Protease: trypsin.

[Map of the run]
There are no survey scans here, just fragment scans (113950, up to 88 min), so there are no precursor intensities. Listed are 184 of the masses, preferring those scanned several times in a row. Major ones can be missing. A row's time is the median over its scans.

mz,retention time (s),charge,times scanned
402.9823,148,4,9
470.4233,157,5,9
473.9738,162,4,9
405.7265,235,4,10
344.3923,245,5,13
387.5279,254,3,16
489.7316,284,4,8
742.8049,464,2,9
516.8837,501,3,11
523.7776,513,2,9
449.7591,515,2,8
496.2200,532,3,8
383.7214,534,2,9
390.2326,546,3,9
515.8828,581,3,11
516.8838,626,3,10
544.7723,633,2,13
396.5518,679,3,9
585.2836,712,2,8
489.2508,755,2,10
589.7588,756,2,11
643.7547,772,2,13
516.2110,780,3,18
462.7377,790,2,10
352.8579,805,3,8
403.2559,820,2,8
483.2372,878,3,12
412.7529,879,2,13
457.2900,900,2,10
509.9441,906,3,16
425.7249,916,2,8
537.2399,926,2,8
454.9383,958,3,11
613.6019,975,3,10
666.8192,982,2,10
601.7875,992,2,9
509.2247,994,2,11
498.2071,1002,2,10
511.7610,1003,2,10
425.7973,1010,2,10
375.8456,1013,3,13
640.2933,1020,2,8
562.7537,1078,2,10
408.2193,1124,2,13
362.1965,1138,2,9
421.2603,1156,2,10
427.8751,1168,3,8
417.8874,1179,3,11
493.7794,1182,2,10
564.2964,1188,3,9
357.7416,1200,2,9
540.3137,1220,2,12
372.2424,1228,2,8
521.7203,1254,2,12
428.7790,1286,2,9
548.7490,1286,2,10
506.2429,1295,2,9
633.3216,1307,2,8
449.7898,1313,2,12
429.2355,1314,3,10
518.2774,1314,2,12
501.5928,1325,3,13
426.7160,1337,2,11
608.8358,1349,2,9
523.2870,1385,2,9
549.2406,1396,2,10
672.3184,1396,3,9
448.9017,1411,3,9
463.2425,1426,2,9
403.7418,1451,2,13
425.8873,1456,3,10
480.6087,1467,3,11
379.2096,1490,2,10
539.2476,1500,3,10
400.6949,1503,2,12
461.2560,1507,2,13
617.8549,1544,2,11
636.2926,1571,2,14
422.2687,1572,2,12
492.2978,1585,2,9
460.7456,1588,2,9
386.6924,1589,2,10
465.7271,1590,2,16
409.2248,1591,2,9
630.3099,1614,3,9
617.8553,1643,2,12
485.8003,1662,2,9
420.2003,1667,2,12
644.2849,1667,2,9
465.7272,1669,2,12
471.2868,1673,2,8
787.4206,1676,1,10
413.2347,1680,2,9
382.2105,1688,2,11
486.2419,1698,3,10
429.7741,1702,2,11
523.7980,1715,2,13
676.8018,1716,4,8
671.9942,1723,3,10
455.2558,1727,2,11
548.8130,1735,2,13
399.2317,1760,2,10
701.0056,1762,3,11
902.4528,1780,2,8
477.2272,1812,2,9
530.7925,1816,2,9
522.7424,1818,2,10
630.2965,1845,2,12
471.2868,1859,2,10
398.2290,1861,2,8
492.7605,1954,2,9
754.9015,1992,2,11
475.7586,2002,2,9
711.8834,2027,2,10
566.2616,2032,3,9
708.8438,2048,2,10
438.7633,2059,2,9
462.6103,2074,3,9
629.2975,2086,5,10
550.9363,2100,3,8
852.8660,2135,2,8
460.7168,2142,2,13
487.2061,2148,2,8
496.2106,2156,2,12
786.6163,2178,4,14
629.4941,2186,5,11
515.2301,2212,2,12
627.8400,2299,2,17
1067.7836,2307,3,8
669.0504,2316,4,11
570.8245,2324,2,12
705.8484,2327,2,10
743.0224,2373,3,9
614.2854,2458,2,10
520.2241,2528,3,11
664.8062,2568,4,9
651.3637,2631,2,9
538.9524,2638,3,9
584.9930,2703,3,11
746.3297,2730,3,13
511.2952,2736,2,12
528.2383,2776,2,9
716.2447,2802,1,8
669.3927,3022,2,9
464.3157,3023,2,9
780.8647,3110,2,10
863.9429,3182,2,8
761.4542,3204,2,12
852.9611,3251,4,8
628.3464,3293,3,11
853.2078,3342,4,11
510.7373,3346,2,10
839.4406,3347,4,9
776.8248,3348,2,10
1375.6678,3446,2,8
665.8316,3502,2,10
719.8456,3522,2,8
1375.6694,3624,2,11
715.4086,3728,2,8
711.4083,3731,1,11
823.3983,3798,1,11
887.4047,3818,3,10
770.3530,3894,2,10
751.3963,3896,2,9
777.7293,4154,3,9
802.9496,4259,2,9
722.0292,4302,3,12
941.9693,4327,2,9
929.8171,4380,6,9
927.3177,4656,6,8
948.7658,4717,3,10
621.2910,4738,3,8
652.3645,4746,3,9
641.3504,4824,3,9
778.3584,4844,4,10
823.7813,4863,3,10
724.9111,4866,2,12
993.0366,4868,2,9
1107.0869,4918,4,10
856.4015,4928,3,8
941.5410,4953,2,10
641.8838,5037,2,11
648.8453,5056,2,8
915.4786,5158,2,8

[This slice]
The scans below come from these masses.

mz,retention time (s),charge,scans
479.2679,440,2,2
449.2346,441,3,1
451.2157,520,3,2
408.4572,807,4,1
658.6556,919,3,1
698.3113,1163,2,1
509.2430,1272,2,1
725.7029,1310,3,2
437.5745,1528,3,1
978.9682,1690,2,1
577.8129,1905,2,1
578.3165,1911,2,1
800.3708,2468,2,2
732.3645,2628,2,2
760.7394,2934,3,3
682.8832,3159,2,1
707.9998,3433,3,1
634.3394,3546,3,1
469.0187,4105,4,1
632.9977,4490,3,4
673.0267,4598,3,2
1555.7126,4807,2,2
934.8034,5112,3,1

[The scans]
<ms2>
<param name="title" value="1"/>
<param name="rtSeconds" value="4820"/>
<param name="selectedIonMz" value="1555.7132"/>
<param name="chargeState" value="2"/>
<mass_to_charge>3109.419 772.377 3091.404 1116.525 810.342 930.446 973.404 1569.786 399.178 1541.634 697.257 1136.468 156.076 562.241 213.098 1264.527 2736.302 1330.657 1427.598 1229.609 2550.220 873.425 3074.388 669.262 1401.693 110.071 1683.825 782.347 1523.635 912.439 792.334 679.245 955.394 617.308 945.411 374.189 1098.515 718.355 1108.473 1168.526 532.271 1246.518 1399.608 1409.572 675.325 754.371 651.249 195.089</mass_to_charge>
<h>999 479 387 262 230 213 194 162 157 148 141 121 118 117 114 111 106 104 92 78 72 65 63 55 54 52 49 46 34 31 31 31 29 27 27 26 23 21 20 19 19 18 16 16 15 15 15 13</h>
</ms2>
Peak annotations: 156.076 [y1], 213.098 [y2], 399.178 [y3], 562.241 [y4], 675.325 [y5], 772.377 [y6], 873.425 [y7], 930.446 [y8], 1116.525 [y9], 1229.609 [y10], 1330.657 [y11], 1401.693 [y12], 1569.786 [y14], 1683.825 [y15], 697.257 [b5], 810.342 [b6], 973.404 [b7], 1136.468 [b8], 1264.527 [b9], 1427.598 [b10], 1541.634 [b11], 195.089 [y2-18], 912.439 [y8-18], 1098.515 [y9-18], 679.245 [b5-18], 792.334 [b6-18], 955.394 [b7-18], 1246.518 [b9-18], 1409.572 [b10-18], 1523.635 [b11-18], 669.262 [a5], 782.347 [a6], 945.411 [a7], 1108.473 [a8], 617.308 [internal-PLYWG], 110.071 [Imm-H]
Candidates:
  EEDWHLYYQYNPAATIWGTPLYWGH - 0.99

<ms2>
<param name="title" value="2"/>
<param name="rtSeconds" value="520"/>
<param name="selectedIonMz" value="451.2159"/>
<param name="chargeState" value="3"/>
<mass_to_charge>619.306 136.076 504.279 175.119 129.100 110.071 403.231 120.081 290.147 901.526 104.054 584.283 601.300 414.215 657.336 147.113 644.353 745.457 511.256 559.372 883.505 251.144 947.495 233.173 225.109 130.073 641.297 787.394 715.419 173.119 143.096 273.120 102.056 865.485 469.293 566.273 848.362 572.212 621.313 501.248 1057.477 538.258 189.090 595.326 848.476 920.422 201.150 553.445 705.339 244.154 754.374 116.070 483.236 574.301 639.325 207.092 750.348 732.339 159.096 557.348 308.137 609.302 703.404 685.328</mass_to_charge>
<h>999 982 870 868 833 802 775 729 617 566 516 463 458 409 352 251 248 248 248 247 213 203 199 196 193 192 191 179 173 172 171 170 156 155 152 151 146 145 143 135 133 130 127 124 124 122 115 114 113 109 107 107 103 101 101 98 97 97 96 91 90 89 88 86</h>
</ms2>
Peak annotations: 175.119 [y1], 290.147 [y2], 403.231 [y3], 504.279 [y4], 619.306 [y5], 750.348 [y6], 414.215 [b3], 501.248 [b4], 848.362 [b7], 273.120 [y2-17], 601.300 [y5-18], 732.339 [y6-18], 920.422 [y8-18], 1057.477 [y9-18], 483.236 [b4-18], 584.283 [b5-18], 189.090 [internal-ST], 104.054 [Imm-M], 110.071 [Imm-H], 136.076 [Imm-Y]
Candidates:
  YIHSTMDTLDR - 0.99

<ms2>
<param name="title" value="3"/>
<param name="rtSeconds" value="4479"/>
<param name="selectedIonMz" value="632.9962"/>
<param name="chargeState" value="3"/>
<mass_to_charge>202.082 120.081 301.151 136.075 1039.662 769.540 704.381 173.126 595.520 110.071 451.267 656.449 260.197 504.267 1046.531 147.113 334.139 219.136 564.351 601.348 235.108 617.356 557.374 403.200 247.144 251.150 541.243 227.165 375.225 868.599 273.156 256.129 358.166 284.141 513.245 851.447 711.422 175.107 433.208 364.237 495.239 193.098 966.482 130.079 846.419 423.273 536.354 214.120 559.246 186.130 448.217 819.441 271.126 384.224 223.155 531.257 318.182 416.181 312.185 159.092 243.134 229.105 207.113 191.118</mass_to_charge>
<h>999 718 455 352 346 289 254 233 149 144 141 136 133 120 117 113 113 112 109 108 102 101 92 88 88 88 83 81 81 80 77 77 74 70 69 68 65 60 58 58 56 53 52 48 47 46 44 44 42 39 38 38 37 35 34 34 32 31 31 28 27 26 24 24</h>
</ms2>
Peak annotations: 147.113 [y1], 260.197 [y2], 375.225 [y3], 504.267 [y4], 617.356 [y5], 704.381 [y6], 851.447 [y7], 966.482 [y8], 451.267 [b4], 564.351 [b5], 711.422 [b6], 1046.531 [b9], 173.126 [a2], 423.273 [a4], 536.354 [a5], 318.182 [internal-LFG], 364.237 [internal-LLH], 110.071 [Imm-H], 120.081 [Imm-F], 136.075 [Imm-Y]
Candidates:
  SLLHLFGYDFSIEDLK - 0.99

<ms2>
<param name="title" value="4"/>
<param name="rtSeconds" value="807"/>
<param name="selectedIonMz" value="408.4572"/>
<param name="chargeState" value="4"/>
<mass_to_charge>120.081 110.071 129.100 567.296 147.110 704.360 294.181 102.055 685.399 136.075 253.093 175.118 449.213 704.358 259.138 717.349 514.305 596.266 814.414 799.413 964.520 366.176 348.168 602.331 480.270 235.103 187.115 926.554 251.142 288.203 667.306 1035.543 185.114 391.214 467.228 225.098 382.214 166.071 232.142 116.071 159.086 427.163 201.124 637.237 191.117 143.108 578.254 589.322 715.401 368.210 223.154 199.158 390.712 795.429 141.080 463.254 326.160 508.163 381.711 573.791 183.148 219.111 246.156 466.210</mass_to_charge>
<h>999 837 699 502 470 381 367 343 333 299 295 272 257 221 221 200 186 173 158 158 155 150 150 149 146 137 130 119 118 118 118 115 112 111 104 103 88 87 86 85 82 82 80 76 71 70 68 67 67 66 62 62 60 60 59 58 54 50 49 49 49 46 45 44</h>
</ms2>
Peak annotations: 175.118 [y1], 246.156 [y2], 480.270 [y4], 567.296 [y5], 704.358 [y6], 964.520 [y8], 1035.543 [y9], 253.093 [b2], 366.176 [b3], 467.228 [b4], 596.266 [b5], 667.306 [b6], 573.791 [y10-18^2], 348.168 [b3-18], 449.213 [b4-18], 578.254 [b5-18], 225.098 [a2], 191.117 [internal-AF-28], 219.111 [internal-AF], 102.055 [Imm-E], 110.071 [Imm-H], 120.081 [Imm-F]
Candidates:
  HDLTEAFLHSHPAR - 0.99

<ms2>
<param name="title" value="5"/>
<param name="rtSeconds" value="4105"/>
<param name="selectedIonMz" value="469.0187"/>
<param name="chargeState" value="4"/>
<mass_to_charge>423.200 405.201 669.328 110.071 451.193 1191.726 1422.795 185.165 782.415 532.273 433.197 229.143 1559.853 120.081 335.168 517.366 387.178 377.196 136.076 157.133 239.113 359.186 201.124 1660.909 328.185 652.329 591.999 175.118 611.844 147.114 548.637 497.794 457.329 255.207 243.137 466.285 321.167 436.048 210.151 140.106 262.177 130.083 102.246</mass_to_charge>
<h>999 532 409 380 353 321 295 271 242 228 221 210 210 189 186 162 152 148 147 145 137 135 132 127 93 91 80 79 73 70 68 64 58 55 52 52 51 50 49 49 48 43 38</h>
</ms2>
Peak annotations: 175.118 [y1], 532.273 [y4], 669.328 [y5], 335.168 [y5^2], 782.415 [y6], 497.794 [y8^2], 611.844 [y10^2], 1422.795 [y12], 1559.853 [y13], 1660.909 [y14], 591.999 [y15^3], 185.165 [a2], 328.185 [internal-IDV], 110.071 [Imm-H]
Candidates:
  VITHSLIDVLLHEVER - 0.99

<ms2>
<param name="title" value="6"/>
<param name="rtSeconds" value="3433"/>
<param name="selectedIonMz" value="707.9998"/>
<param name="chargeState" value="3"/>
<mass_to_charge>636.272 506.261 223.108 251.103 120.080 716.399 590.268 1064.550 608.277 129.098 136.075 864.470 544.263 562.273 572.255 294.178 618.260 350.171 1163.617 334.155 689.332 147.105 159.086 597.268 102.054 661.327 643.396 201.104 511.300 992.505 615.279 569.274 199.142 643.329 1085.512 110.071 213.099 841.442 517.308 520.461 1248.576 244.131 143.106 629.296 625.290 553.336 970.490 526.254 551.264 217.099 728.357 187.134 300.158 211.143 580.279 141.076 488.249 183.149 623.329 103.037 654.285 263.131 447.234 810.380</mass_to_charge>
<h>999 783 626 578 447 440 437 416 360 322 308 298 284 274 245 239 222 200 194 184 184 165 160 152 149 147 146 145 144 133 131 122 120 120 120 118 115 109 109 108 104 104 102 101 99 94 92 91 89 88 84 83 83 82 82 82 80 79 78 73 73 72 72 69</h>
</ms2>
Peak annotations: 629.296 [y5], 728.357 [y6], 841.442 [y7], 970.490 [y8], 1085.512 [y9], 1248.576 [y10], 810.380 [y13^2], 102.054 [Imm-E], 110.071 [Imm-H], 136.075 [Imm-Y]
Candidates:
  GTETLIEEYDELVDHTEK with an M+1 precursor - 0.90

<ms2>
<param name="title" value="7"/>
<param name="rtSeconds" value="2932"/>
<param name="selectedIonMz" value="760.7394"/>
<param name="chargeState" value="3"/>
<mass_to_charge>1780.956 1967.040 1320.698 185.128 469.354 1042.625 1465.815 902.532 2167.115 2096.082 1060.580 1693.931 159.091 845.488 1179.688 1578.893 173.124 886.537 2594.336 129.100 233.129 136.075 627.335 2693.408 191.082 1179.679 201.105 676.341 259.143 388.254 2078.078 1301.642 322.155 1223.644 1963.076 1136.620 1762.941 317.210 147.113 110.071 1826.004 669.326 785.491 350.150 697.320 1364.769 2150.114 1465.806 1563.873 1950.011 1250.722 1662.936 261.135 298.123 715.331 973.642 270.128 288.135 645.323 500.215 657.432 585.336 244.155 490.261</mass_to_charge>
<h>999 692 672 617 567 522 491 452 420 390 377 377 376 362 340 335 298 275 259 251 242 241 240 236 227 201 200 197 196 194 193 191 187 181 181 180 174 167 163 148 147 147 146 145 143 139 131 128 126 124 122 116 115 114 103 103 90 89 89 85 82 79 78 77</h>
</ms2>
Peak annotations: 147.113 [y1], 388.254 [y4], 657.432 [y7], 785.491 [y9], 886.537 [y10], 1042.625 [y12], 1179.688 [y13], 1250.722 [y14], 1364.769 [y15], 1465.815 [y16], 1578.893 [y17], 1693.931 [y18], 1780.956 [y19], 1967.040 [y20], 2096.082 [y21], 2167.115 [y22], 185.128 [b2], 1762.941 [y19-18], 1950.011 [y20-17], 2078.078 [y21-18], 110.071 [Imm-H], 159.091 [Imm-W]
Candidates:
  IAEWSDITNAHGVTGAGIVAGLK - 0.99
Likely also present: TVPYGTLIWATGNK (2+), giving 490.261 [y5], 676.341 [y6], 1060.580 [y10], 1223.644 [y11], 1320.698 [y12]

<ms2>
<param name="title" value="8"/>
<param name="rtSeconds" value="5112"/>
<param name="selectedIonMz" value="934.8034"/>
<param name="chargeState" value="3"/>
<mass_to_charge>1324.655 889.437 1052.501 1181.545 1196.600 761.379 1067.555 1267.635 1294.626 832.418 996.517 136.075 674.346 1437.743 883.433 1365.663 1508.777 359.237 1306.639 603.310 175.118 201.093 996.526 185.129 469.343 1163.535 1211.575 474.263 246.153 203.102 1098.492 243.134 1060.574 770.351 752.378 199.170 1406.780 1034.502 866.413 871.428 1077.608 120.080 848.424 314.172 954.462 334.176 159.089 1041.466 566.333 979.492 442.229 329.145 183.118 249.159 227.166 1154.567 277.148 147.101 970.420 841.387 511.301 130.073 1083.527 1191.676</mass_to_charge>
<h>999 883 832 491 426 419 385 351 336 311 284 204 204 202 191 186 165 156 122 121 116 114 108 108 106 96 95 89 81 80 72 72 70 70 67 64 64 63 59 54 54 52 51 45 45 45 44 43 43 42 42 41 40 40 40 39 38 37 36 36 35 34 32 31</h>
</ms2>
Peak annotations: 175.118 [y1], 246.153 [y2], 359.237 [y3], 474.263 [y4], 603.310 [y5], 674.346 [y6], 761.379 [y7], 832.418 [y8], 889.437 [y9], 1052.501 [y10], 1181.545 [y11], 1294.626 [y12], 1365.663 [y13], 1154.567 [y23^2], 1211.575 [y24^2], 566.333 [b6], 883.433 [b9], 996.517 [b10], 1067.555 [b11], 1196.600 [b12], 1267.635 [b13], 1324.655 [b14], 1437.743 [b15], 1508.777 [b16], 871.428 [y9-18], 1163.535 [y11-18], 866.413 [b9-17], 979.492 [b10-17], 1306.639 [b14-18], 185.129 [internal-IA], 243.134 [internal-LE], 314.172 [internal-IAE], 329.145 [internal-AEAG], 136.075 [Imm-Y]
Candidates:
  IIGPNAGEMIAEAGLALEYGASAEDIAR - 0.99

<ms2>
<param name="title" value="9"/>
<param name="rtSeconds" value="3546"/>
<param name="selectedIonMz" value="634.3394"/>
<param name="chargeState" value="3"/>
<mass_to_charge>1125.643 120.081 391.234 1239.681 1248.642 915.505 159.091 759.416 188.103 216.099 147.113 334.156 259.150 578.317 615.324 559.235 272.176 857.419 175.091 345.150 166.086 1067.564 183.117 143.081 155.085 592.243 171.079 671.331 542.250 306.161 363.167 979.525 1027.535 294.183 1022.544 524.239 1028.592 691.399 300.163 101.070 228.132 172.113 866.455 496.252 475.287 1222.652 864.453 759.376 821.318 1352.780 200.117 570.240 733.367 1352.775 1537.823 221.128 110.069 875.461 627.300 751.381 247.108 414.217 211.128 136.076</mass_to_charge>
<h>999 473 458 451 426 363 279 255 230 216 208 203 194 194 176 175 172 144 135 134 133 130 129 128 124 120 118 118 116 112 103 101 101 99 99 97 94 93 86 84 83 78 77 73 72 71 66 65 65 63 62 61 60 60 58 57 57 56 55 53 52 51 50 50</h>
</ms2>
Peak annotations: 147.113 [y1], 475.287 [y4], 759.416 [y6], 915.505 [y8], 1028.592 [y9], 1125.643 [y10], 1239.681 [y11], 1352.775 [y12], 216.099 [b2], 363.167 [b3], 1222.652 [y11-17], 188.103 [a2], 306.161 [internal-FW-28], 334.156 [internal-FW], 414.217 [internal-WIN], 101.070 [Imm-Q], 110.069 [Imm-H], 120.081 [Imm-F], 159.091 [Imm-W]
Candidates:
  NTFWINPLGVHFSQIK - 0.99

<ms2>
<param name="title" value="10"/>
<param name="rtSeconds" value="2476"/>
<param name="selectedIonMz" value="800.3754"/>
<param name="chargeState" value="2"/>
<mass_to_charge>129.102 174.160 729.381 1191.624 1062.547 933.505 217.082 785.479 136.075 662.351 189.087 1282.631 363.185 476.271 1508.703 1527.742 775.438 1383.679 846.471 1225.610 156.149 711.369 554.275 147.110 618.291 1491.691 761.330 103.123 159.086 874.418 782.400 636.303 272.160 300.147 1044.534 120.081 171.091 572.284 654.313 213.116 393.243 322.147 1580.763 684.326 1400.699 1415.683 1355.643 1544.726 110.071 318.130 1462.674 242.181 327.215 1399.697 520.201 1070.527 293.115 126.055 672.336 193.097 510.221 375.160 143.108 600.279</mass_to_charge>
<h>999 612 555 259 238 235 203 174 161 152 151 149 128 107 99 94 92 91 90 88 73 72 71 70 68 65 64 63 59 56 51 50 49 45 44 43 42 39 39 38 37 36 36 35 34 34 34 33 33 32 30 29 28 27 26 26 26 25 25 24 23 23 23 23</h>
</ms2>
Peak annotations: 363.185 [y3], 476.271 [y4], 662.351 [y5], 775.438 [y6], 846.471 [y7], 933.505 [y8], 1062.547 [y9], 1225.610 [y10], 1282.631 [y11], 1383.679 [y12], 217.082 [b2], 318.130 [b3], 129.102 [y1-18], 1044.534 [y9-18], 520.201 [b5-18], 189.087 [a2], 272.160 [internal-SAL], 136.075 [Imm-Y]
Candidates:
  SETGYESALWLSEK - 0.90

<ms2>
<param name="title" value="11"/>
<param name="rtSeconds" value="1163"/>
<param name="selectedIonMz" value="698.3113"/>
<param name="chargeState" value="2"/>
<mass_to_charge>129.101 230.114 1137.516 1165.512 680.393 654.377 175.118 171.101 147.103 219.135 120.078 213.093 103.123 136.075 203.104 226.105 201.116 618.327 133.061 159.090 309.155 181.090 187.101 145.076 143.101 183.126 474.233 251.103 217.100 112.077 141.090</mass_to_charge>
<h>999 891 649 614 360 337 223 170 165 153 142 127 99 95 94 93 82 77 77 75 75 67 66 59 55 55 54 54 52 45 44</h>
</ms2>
Peak annotations: no assignments
Candidates: no peptide assigned

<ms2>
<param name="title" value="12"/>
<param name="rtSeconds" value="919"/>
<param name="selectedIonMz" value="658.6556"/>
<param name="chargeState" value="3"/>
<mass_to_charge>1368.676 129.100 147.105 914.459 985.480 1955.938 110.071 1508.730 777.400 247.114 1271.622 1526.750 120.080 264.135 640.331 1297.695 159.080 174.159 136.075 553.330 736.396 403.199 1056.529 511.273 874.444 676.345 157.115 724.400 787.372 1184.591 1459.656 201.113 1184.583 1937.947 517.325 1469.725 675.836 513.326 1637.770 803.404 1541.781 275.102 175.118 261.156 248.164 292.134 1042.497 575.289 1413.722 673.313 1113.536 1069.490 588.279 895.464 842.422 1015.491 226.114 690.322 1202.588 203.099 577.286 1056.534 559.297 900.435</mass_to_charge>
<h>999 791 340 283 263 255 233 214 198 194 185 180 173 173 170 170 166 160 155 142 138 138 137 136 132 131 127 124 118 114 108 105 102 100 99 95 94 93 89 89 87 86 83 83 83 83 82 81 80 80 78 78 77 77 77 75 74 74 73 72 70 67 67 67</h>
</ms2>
Peak annotations: 248.164 [y2], 577.286 [y5], 676.345 [y6], 777.400 [y7], 914.459 [y8], 1056.534 [y10], 1184.591 [y12], 1271.622 [y13], 1368.676 [y14], 1469.725 [y15], 675.836 [y14-18^2], 275.102 [b2-17], 588.279 [b6-18], 1042.497 [b12-18], 1508.730 [b16-18], 1637.770 [b17-18], 264.135 [a2], 110.071 [Imm-H], 136.075 [Imm-Y]
Candidates:
  QYGVGTPSGAAAHTVEEATK - 0.99

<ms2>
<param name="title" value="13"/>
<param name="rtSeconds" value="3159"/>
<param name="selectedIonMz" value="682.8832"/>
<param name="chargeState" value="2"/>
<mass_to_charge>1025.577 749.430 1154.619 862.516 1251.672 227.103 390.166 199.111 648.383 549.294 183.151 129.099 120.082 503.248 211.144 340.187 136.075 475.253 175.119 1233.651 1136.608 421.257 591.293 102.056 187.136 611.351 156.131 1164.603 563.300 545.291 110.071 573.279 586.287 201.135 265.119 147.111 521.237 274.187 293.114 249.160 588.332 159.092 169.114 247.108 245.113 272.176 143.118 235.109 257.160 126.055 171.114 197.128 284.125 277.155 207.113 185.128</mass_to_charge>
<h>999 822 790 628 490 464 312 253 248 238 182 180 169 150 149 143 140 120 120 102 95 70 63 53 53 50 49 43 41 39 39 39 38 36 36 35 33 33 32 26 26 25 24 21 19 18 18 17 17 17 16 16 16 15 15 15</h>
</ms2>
Peak annotations: 175.119 [y1], 274.187 [y2], 421.257 [y3], 648.383 [y5], 749.430 [y6], 862.516 [y7], 1025.577 [y8], 1154.619 [y9], 1251.672 [y10], 211.144 [b2], 340.187 [b3], 503.248 [b4], 257.160 [y2-17], 1136.608 [y9-18], 1233.651 [y10-18], 183.151 [a2], 475.253 [a4], 227.103 [internal-PE], 249.160 [internal-YL-28], 265.119 [internal-EY-28], 277.155 [internal-YL], 293.114 [internal-EY], 390.166 [internal-PEY], 102.056 [Imm-E], 120.082 [Imm-F], 136.075 [Imm-Y]
Candidates:
  LPEYLTVQFVR - 0.99

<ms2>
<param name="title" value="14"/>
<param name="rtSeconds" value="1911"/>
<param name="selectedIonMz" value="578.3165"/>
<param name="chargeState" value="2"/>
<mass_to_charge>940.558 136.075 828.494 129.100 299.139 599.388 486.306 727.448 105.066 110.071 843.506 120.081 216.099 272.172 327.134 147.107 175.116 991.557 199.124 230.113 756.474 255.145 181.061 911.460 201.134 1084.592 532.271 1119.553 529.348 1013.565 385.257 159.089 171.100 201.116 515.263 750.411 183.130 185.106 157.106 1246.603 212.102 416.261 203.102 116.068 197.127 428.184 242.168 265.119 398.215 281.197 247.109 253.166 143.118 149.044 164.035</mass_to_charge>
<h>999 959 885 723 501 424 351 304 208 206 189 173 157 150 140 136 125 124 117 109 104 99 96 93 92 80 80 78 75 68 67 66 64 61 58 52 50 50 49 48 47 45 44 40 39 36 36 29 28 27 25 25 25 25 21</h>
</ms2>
Peak annotations: 272.172 [y2], 385.257 [y3], 486.306 [y4], 599.388 [y5], 727.448 [y6], 828.494 [y7], 991.557 [y8], 327.134 [b2], 428.184 [b3], 255.145 [y2-17], 299.139 [a2], 212.102 [internal-TQ-18], 230.113 [internal-TQ], 247.109 [internal-YT-18], 265.119 [internal-YT], 136.075 [Imm-Y]
Candidates:
  YYTQITLPR with an M+1 precursor - 0.99

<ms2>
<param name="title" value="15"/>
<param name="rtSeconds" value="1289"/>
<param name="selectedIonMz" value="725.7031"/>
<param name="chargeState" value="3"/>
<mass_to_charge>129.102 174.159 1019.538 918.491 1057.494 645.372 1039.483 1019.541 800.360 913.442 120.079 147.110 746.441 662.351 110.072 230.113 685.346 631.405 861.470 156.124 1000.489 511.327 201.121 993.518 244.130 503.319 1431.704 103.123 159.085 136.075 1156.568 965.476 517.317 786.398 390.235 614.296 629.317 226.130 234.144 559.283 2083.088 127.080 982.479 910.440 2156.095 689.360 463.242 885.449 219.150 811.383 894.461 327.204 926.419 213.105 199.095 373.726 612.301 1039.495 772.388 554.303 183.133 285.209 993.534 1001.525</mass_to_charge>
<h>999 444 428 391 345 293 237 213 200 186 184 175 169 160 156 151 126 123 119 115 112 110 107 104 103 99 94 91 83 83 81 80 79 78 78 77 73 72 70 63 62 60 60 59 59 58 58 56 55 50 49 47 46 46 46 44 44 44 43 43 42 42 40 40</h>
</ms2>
Peak annotations: 147.110 [y1], 234.144 [y2], 390.235 [y4], 503.319 [y5], 631.405 [y6], 746.441 [y7], 373.726 [y7^2], 861.470 [y8], 918.491 [y9], 1019.538 [y10], 614.296 [b5], 800.360 [b7], 913.442 [b8], 1000.489 [b9], 1057.494 [b10], 1156.568 [b11], 629.317 [b12^2], 129.102 [y1-18], 1001.525 [y10-18], 982.479 [b9-18], 1039.483 [b10-18], 219.150 [a2], 885.449 [a8], 244.130 [internal-N[Deamidated]K], 110.072 [Imm-H], 120.079 [Imm-F]
Candidates:
  VFTHEADLSGVTGDN[Deamidated]KLGVSK - 0.95

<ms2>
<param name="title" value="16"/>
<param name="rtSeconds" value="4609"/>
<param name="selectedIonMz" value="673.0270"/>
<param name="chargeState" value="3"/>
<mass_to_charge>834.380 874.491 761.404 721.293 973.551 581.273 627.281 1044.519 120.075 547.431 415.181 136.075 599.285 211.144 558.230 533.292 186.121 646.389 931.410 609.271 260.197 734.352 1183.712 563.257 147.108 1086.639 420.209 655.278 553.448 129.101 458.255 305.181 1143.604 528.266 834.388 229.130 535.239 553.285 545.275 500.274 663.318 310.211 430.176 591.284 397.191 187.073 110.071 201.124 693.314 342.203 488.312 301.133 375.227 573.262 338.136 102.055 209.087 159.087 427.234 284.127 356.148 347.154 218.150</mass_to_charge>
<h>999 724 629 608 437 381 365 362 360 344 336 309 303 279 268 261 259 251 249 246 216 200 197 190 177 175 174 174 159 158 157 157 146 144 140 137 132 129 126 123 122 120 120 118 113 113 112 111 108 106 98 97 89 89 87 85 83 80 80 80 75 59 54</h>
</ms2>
Peak annotations: 218.150 [y2], 305.181 [y3], 420.209 [y4], 533.292 [y5], 646.389 [y6], 761.404 [y7], 874.491 [y8], 973.551 [y9], 1086.639 [y10], 1183.712 [y11], 301.133 [b2], 430.176 [b3], 558.230 [b4], 721.293 [b5], 834.380 [b6], 1044.519 [b8], 1143.604 [b9], 129.101 [y1-18], 201.124 [y2-17], 211.144 [internal-LP], 310.211 [internal-PLV], 342.203 [internal-IDI], 102.055 [Imm-E], 110.071 [Imm-H], 136.075 [Imm-Y]
Candidates:
  YHEQYLPLVIDIIDSAK - 0.99

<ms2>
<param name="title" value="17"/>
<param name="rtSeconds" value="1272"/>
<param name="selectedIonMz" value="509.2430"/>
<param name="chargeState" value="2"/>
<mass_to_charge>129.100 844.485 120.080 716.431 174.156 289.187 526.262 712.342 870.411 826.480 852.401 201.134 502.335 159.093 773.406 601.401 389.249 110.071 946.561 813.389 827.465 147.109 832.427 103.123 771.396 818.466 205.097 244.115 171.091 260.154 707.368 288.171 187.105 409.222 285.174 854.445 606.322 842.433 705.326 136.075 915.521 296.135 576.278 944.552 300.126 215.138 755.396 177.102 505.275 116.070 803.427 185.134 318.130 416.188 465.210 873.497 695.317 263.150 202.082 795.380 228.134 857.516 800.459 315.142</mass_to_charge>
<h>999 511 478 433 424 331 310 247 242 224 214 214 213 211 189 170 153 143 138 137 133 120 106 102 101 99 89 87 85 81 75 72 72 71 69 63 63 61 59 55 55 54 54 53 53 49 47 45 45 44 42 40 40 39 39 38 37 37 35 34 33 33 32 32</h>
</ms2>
Peak annotations: 526.262 [y4], 712.342 [y5], 813.389 [y6], 870.411 [y7], 205.097 [b2], 695.317 [y5-17], 795.380 [y6-18], 852.401 [y7-18], 177.102 [a2], 120.080 [Imm-F], 136.075 [Imm-Y], 159.093 [Imm-W]
Candidates:
  FGTWSTYR - 0.98

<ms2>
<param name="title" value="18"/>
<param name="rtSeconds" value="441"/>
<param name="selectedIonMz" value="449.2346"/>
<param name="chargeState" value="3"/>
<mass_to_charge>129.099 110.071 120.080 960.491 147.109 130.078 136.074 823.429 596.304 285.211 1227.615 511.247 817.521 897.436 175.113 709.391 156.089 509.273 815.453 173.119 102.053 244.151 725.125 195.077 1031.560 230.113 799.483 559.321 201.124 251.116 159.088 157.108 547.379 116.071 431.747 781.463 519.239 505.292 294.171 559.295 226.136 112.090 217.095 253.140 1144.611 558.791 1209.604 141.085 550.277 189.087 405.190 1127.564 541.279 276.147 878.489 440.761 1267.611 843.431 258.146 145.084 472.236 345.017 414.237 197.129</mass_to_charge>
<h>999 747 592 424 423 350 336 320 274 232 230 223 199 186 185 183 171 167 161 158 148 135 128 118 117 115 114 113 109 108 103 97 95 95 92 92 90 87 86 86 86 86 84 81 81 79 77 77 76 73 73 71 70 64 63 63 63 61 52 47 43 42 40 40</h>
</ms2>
Peak annotations: 509.273 [y5], 596.304 [y6], 709.391 [y7], 823.429 [y8], 960.491 [y9], 558.791 [y11^2], 230.113 [b2], 472.236 [y9-17^2], 550.277 [y11-17^2], 1227.615 [y12-17], 110.071 [Imm-H], 120.080 [Imm-F], 559.295 [y11^2 isotope]
Candidates:
  TQGVHNLSTGGFK - 0.99

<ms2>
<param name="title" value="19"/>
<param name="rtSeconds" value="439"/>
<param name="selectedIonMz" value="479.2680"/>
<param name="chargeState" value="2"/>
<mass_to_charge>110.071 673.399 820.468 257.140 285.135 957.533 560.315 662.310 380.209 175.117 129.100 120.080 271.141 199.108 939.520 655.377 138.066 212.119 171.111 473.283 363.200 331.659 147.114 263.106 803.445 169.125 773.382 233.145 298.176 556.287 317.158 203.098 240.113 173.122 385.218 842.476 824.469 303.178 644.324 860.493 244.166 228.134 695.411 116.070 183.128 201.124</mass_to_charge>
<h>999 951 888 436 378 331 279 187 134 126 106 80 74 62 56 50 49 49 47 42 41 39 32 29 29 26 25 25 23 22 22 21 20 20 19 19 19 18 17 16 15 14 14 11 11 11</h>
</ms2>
Peak annotations: 175.117 [y1], 303.178 [y2], 473.283 [y4], 560.315 [y5], 673.399 [y6], 820.468 [y7], 285.135 [b2], 556.287 [b5], 385.218 [y3-17], 803.445 [y7-17], 380.209 [b3-18], 257.140 [a2], 957.533 [precursor], 201.124 [internal-LS], 228.134 [internal-VQ], 110.071 [Imm-H], 120.080 [Imm-F]
Candidates:
  HFLSAVQR - 0.99

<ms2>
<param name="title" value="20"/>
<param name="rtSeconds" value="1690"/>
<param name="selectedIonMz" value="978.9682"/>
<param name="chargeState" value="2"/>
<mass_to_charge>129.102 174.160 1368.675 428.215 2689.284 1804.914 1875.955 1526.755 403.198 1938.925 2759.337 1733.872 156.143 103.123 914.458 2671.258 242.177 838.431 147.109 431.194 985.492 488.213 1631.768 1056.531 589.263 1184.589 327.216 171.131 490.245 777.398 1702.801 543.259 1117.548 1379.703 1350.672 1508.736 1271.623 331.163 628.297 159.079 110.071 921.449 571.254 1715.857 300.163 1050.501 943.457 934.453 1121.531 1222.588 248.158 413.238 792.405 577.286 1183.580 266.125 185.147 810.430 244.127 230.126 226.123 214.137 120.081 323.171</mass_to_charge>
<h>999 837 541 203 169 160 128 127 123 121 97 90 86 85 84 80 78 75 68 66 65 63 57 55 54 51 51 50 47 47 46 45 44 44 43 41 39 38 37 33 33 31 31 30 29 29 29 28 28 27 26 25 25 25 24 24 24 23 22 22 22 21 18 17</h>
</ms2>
Relative to scan 12, this peptide measures about 17.02 Da lighter. Recurring here: scan 12's y2, y5, y7, y8, y10, y12, y13 and y14.
Peak annotations: 248.158 [y2], 577.286 [y5], 777.398 [y7], 914.458 [y8], 985.492 [y9], 1056.531 [y10], 1184.589 [y12], 1271.623 [y13], 1368.675 [y14], 1526.755 [y16], 431.194 [b4], 488.213 [b5], 589.263 [b6], 129.102 [y1-18], 1350.672 [y14-18], 1508.736 [y16-18], 571.254 [b6-18], 403.198 [a4], 110.071 [Imm-H]
Candidates:
  [Gln->pyro-Glu]-QYGVGTPSGAAAHTVEEATK - 0.99

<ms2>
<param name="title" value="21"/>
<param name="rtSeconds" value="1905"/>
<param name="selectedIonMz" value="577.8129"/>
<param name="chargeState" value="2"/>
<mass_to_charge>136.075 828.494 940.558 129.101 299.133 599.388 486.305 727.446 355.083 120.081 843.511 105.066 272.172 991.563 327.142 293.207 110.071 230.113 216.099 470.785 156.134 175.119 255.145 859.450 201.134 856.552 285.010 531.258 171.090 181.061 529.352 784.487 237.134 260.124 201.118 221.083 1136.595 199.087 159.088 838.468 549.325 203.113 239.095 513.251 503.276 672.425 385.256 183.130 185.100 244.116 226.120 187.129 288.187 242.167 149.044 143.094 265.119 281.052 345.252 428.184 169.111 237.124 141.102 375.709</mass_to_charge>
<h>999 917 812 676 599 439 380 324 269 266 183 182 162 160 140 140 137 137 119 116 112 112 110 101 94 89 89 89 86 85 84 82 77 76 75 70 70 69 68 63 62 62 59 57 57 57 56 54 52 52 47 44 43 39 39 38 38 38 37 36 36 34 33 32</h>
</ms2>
Peak annotations: 175.119 [y1], 272.172 [y2], 385.256 [y3], 486.305 [y4], 599.388 [y5], 727.446 [y6], 828.494 [y7], 991.563 [y8], 428.184 [b3], 255.145 [y2-17], 230.113 [internal-TQ], 237.124 [internal-YT-28], 265.119 [internal-YT], 136.075 [Imm-Y]
Candidates:
  YYTQITLPR - 0.99

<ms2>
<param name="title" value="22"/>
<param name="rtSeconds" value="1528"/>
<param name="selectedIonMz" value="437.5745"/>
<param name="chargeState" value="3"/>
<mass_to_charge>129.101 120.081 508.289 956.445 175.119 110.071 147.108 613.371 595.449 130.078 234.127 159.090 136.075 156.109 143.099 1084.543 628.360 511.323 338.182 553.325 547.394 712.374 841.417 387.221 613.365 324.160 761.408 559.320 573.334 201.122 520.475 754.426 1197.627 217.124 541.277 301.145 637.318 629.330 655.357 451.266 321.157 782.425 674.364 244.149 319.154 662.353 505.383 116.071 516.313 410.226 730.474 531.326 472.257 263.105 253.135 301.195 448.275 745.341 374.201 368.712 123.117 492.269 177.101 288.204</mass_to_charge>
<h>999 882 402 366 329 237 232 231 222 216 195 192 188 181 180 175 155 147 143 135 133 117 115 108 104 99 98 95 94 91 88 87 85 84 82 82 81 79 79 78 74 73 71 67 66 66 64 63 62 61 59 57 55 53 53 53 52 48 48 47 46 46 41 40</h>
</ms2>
Peak annotations: 175.119 [y1], 338.182 [y2], 451.266 [y3], 508.289 [y4], 655.357 [y5], 712.374 [y6], 841.417 [y7], 956.445 [y8], 1084.543 [y9], 1197.627 [y10], 321.157 [y2-17], 120.081 [Imm-F], 136.075 [Imm-Y]
Candidates:
  ILKDEGFGLYR - 0.80
  IIKDEGFGLYR - 0.20

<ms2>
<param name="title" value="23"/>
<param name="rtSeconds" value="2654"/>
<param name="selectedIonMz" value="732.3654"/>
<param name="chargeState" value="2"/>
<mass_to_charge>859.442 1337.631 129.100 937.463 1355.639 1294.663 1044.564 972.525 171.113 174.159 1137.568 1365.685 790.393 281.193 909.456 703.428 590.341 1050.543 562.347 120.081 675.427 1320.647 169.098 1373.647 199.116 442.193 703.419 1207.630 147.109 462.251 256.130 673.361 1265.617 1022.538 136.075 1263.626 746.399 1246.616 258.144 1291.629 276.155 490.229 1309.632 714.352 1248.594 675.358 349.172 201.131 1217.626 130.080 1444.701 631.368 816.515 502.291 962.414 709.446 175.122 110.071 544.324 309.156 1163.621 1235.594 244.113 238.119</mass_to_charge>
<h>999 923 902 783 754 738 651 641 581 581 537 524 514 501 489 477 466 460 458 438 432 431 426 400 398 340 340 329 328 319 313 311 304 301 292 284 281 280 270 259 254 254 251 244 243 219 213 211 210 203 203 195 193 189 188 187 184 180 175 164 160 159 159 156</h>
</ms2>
Peak annotations: 276.155 [y2], 631.368 [y5], 746.399 [y6], 909.456 [y7], 1022.538 [y8], 1137.568 [y9], 1265.617 [y10], 442.193 [b4], 962.414 [b8], 258.144 [y2-18], 1248.594 [y10-17], 309.156 [b3-18], 171.113 [a2], 136.075 [Imm-Y]
Candidates:
  PTQDLYDELIEK - 0.99

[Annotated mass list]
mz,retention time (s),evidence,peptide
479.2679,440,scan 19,HFLSAVQR
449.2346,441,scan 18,TQGVHNLSTGGFK
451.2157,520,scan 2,YIHSTMDTLDR
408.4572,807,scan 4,HDLTEAFLHSHPAR
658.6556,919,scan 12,QYGVGTPSGAAAHTVEEATK
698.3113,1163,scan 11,not assigned
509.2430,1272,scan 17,FGTWSTYR
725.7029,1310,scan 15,VFTHEADLSGVTGDN[Deamidated]KLGVSK
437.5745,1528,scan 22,ILKDEGFGLYR (I or L uncertain)
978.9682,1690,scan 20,[Gln->pyro-Glu]-QYGVGTPSGAAAHTVEEATK
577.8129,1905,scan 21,YYTQITLPR
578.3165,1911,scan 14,YYTQITLPR with an M+1 precursor
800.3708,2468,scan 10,SETGYESALWLSEK
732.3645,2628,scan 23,PTQDLYDELIEK
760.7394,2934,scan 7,IAEWSDITNAHGVTGAGIVAGLK
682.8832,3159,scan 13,LPEYLTVQFVR
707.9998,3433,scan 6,GTETLIEEYDELVDHTEK with an M+1 precursor
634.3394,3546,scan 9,NTFWINPLGVHFSQIK
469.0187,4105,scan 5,VITHSLIDVLLHEVER
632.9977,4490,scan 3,SLLHLFGYDFSIEDLK
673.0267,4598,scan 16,YHEQYLPLVIDIIDSAK
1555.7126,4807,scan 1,EEDWHLYYQYNPAATIWGTPLYWGH
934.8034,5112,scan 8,IIGPNAGEMIAEAGLALEYGASAEDIAR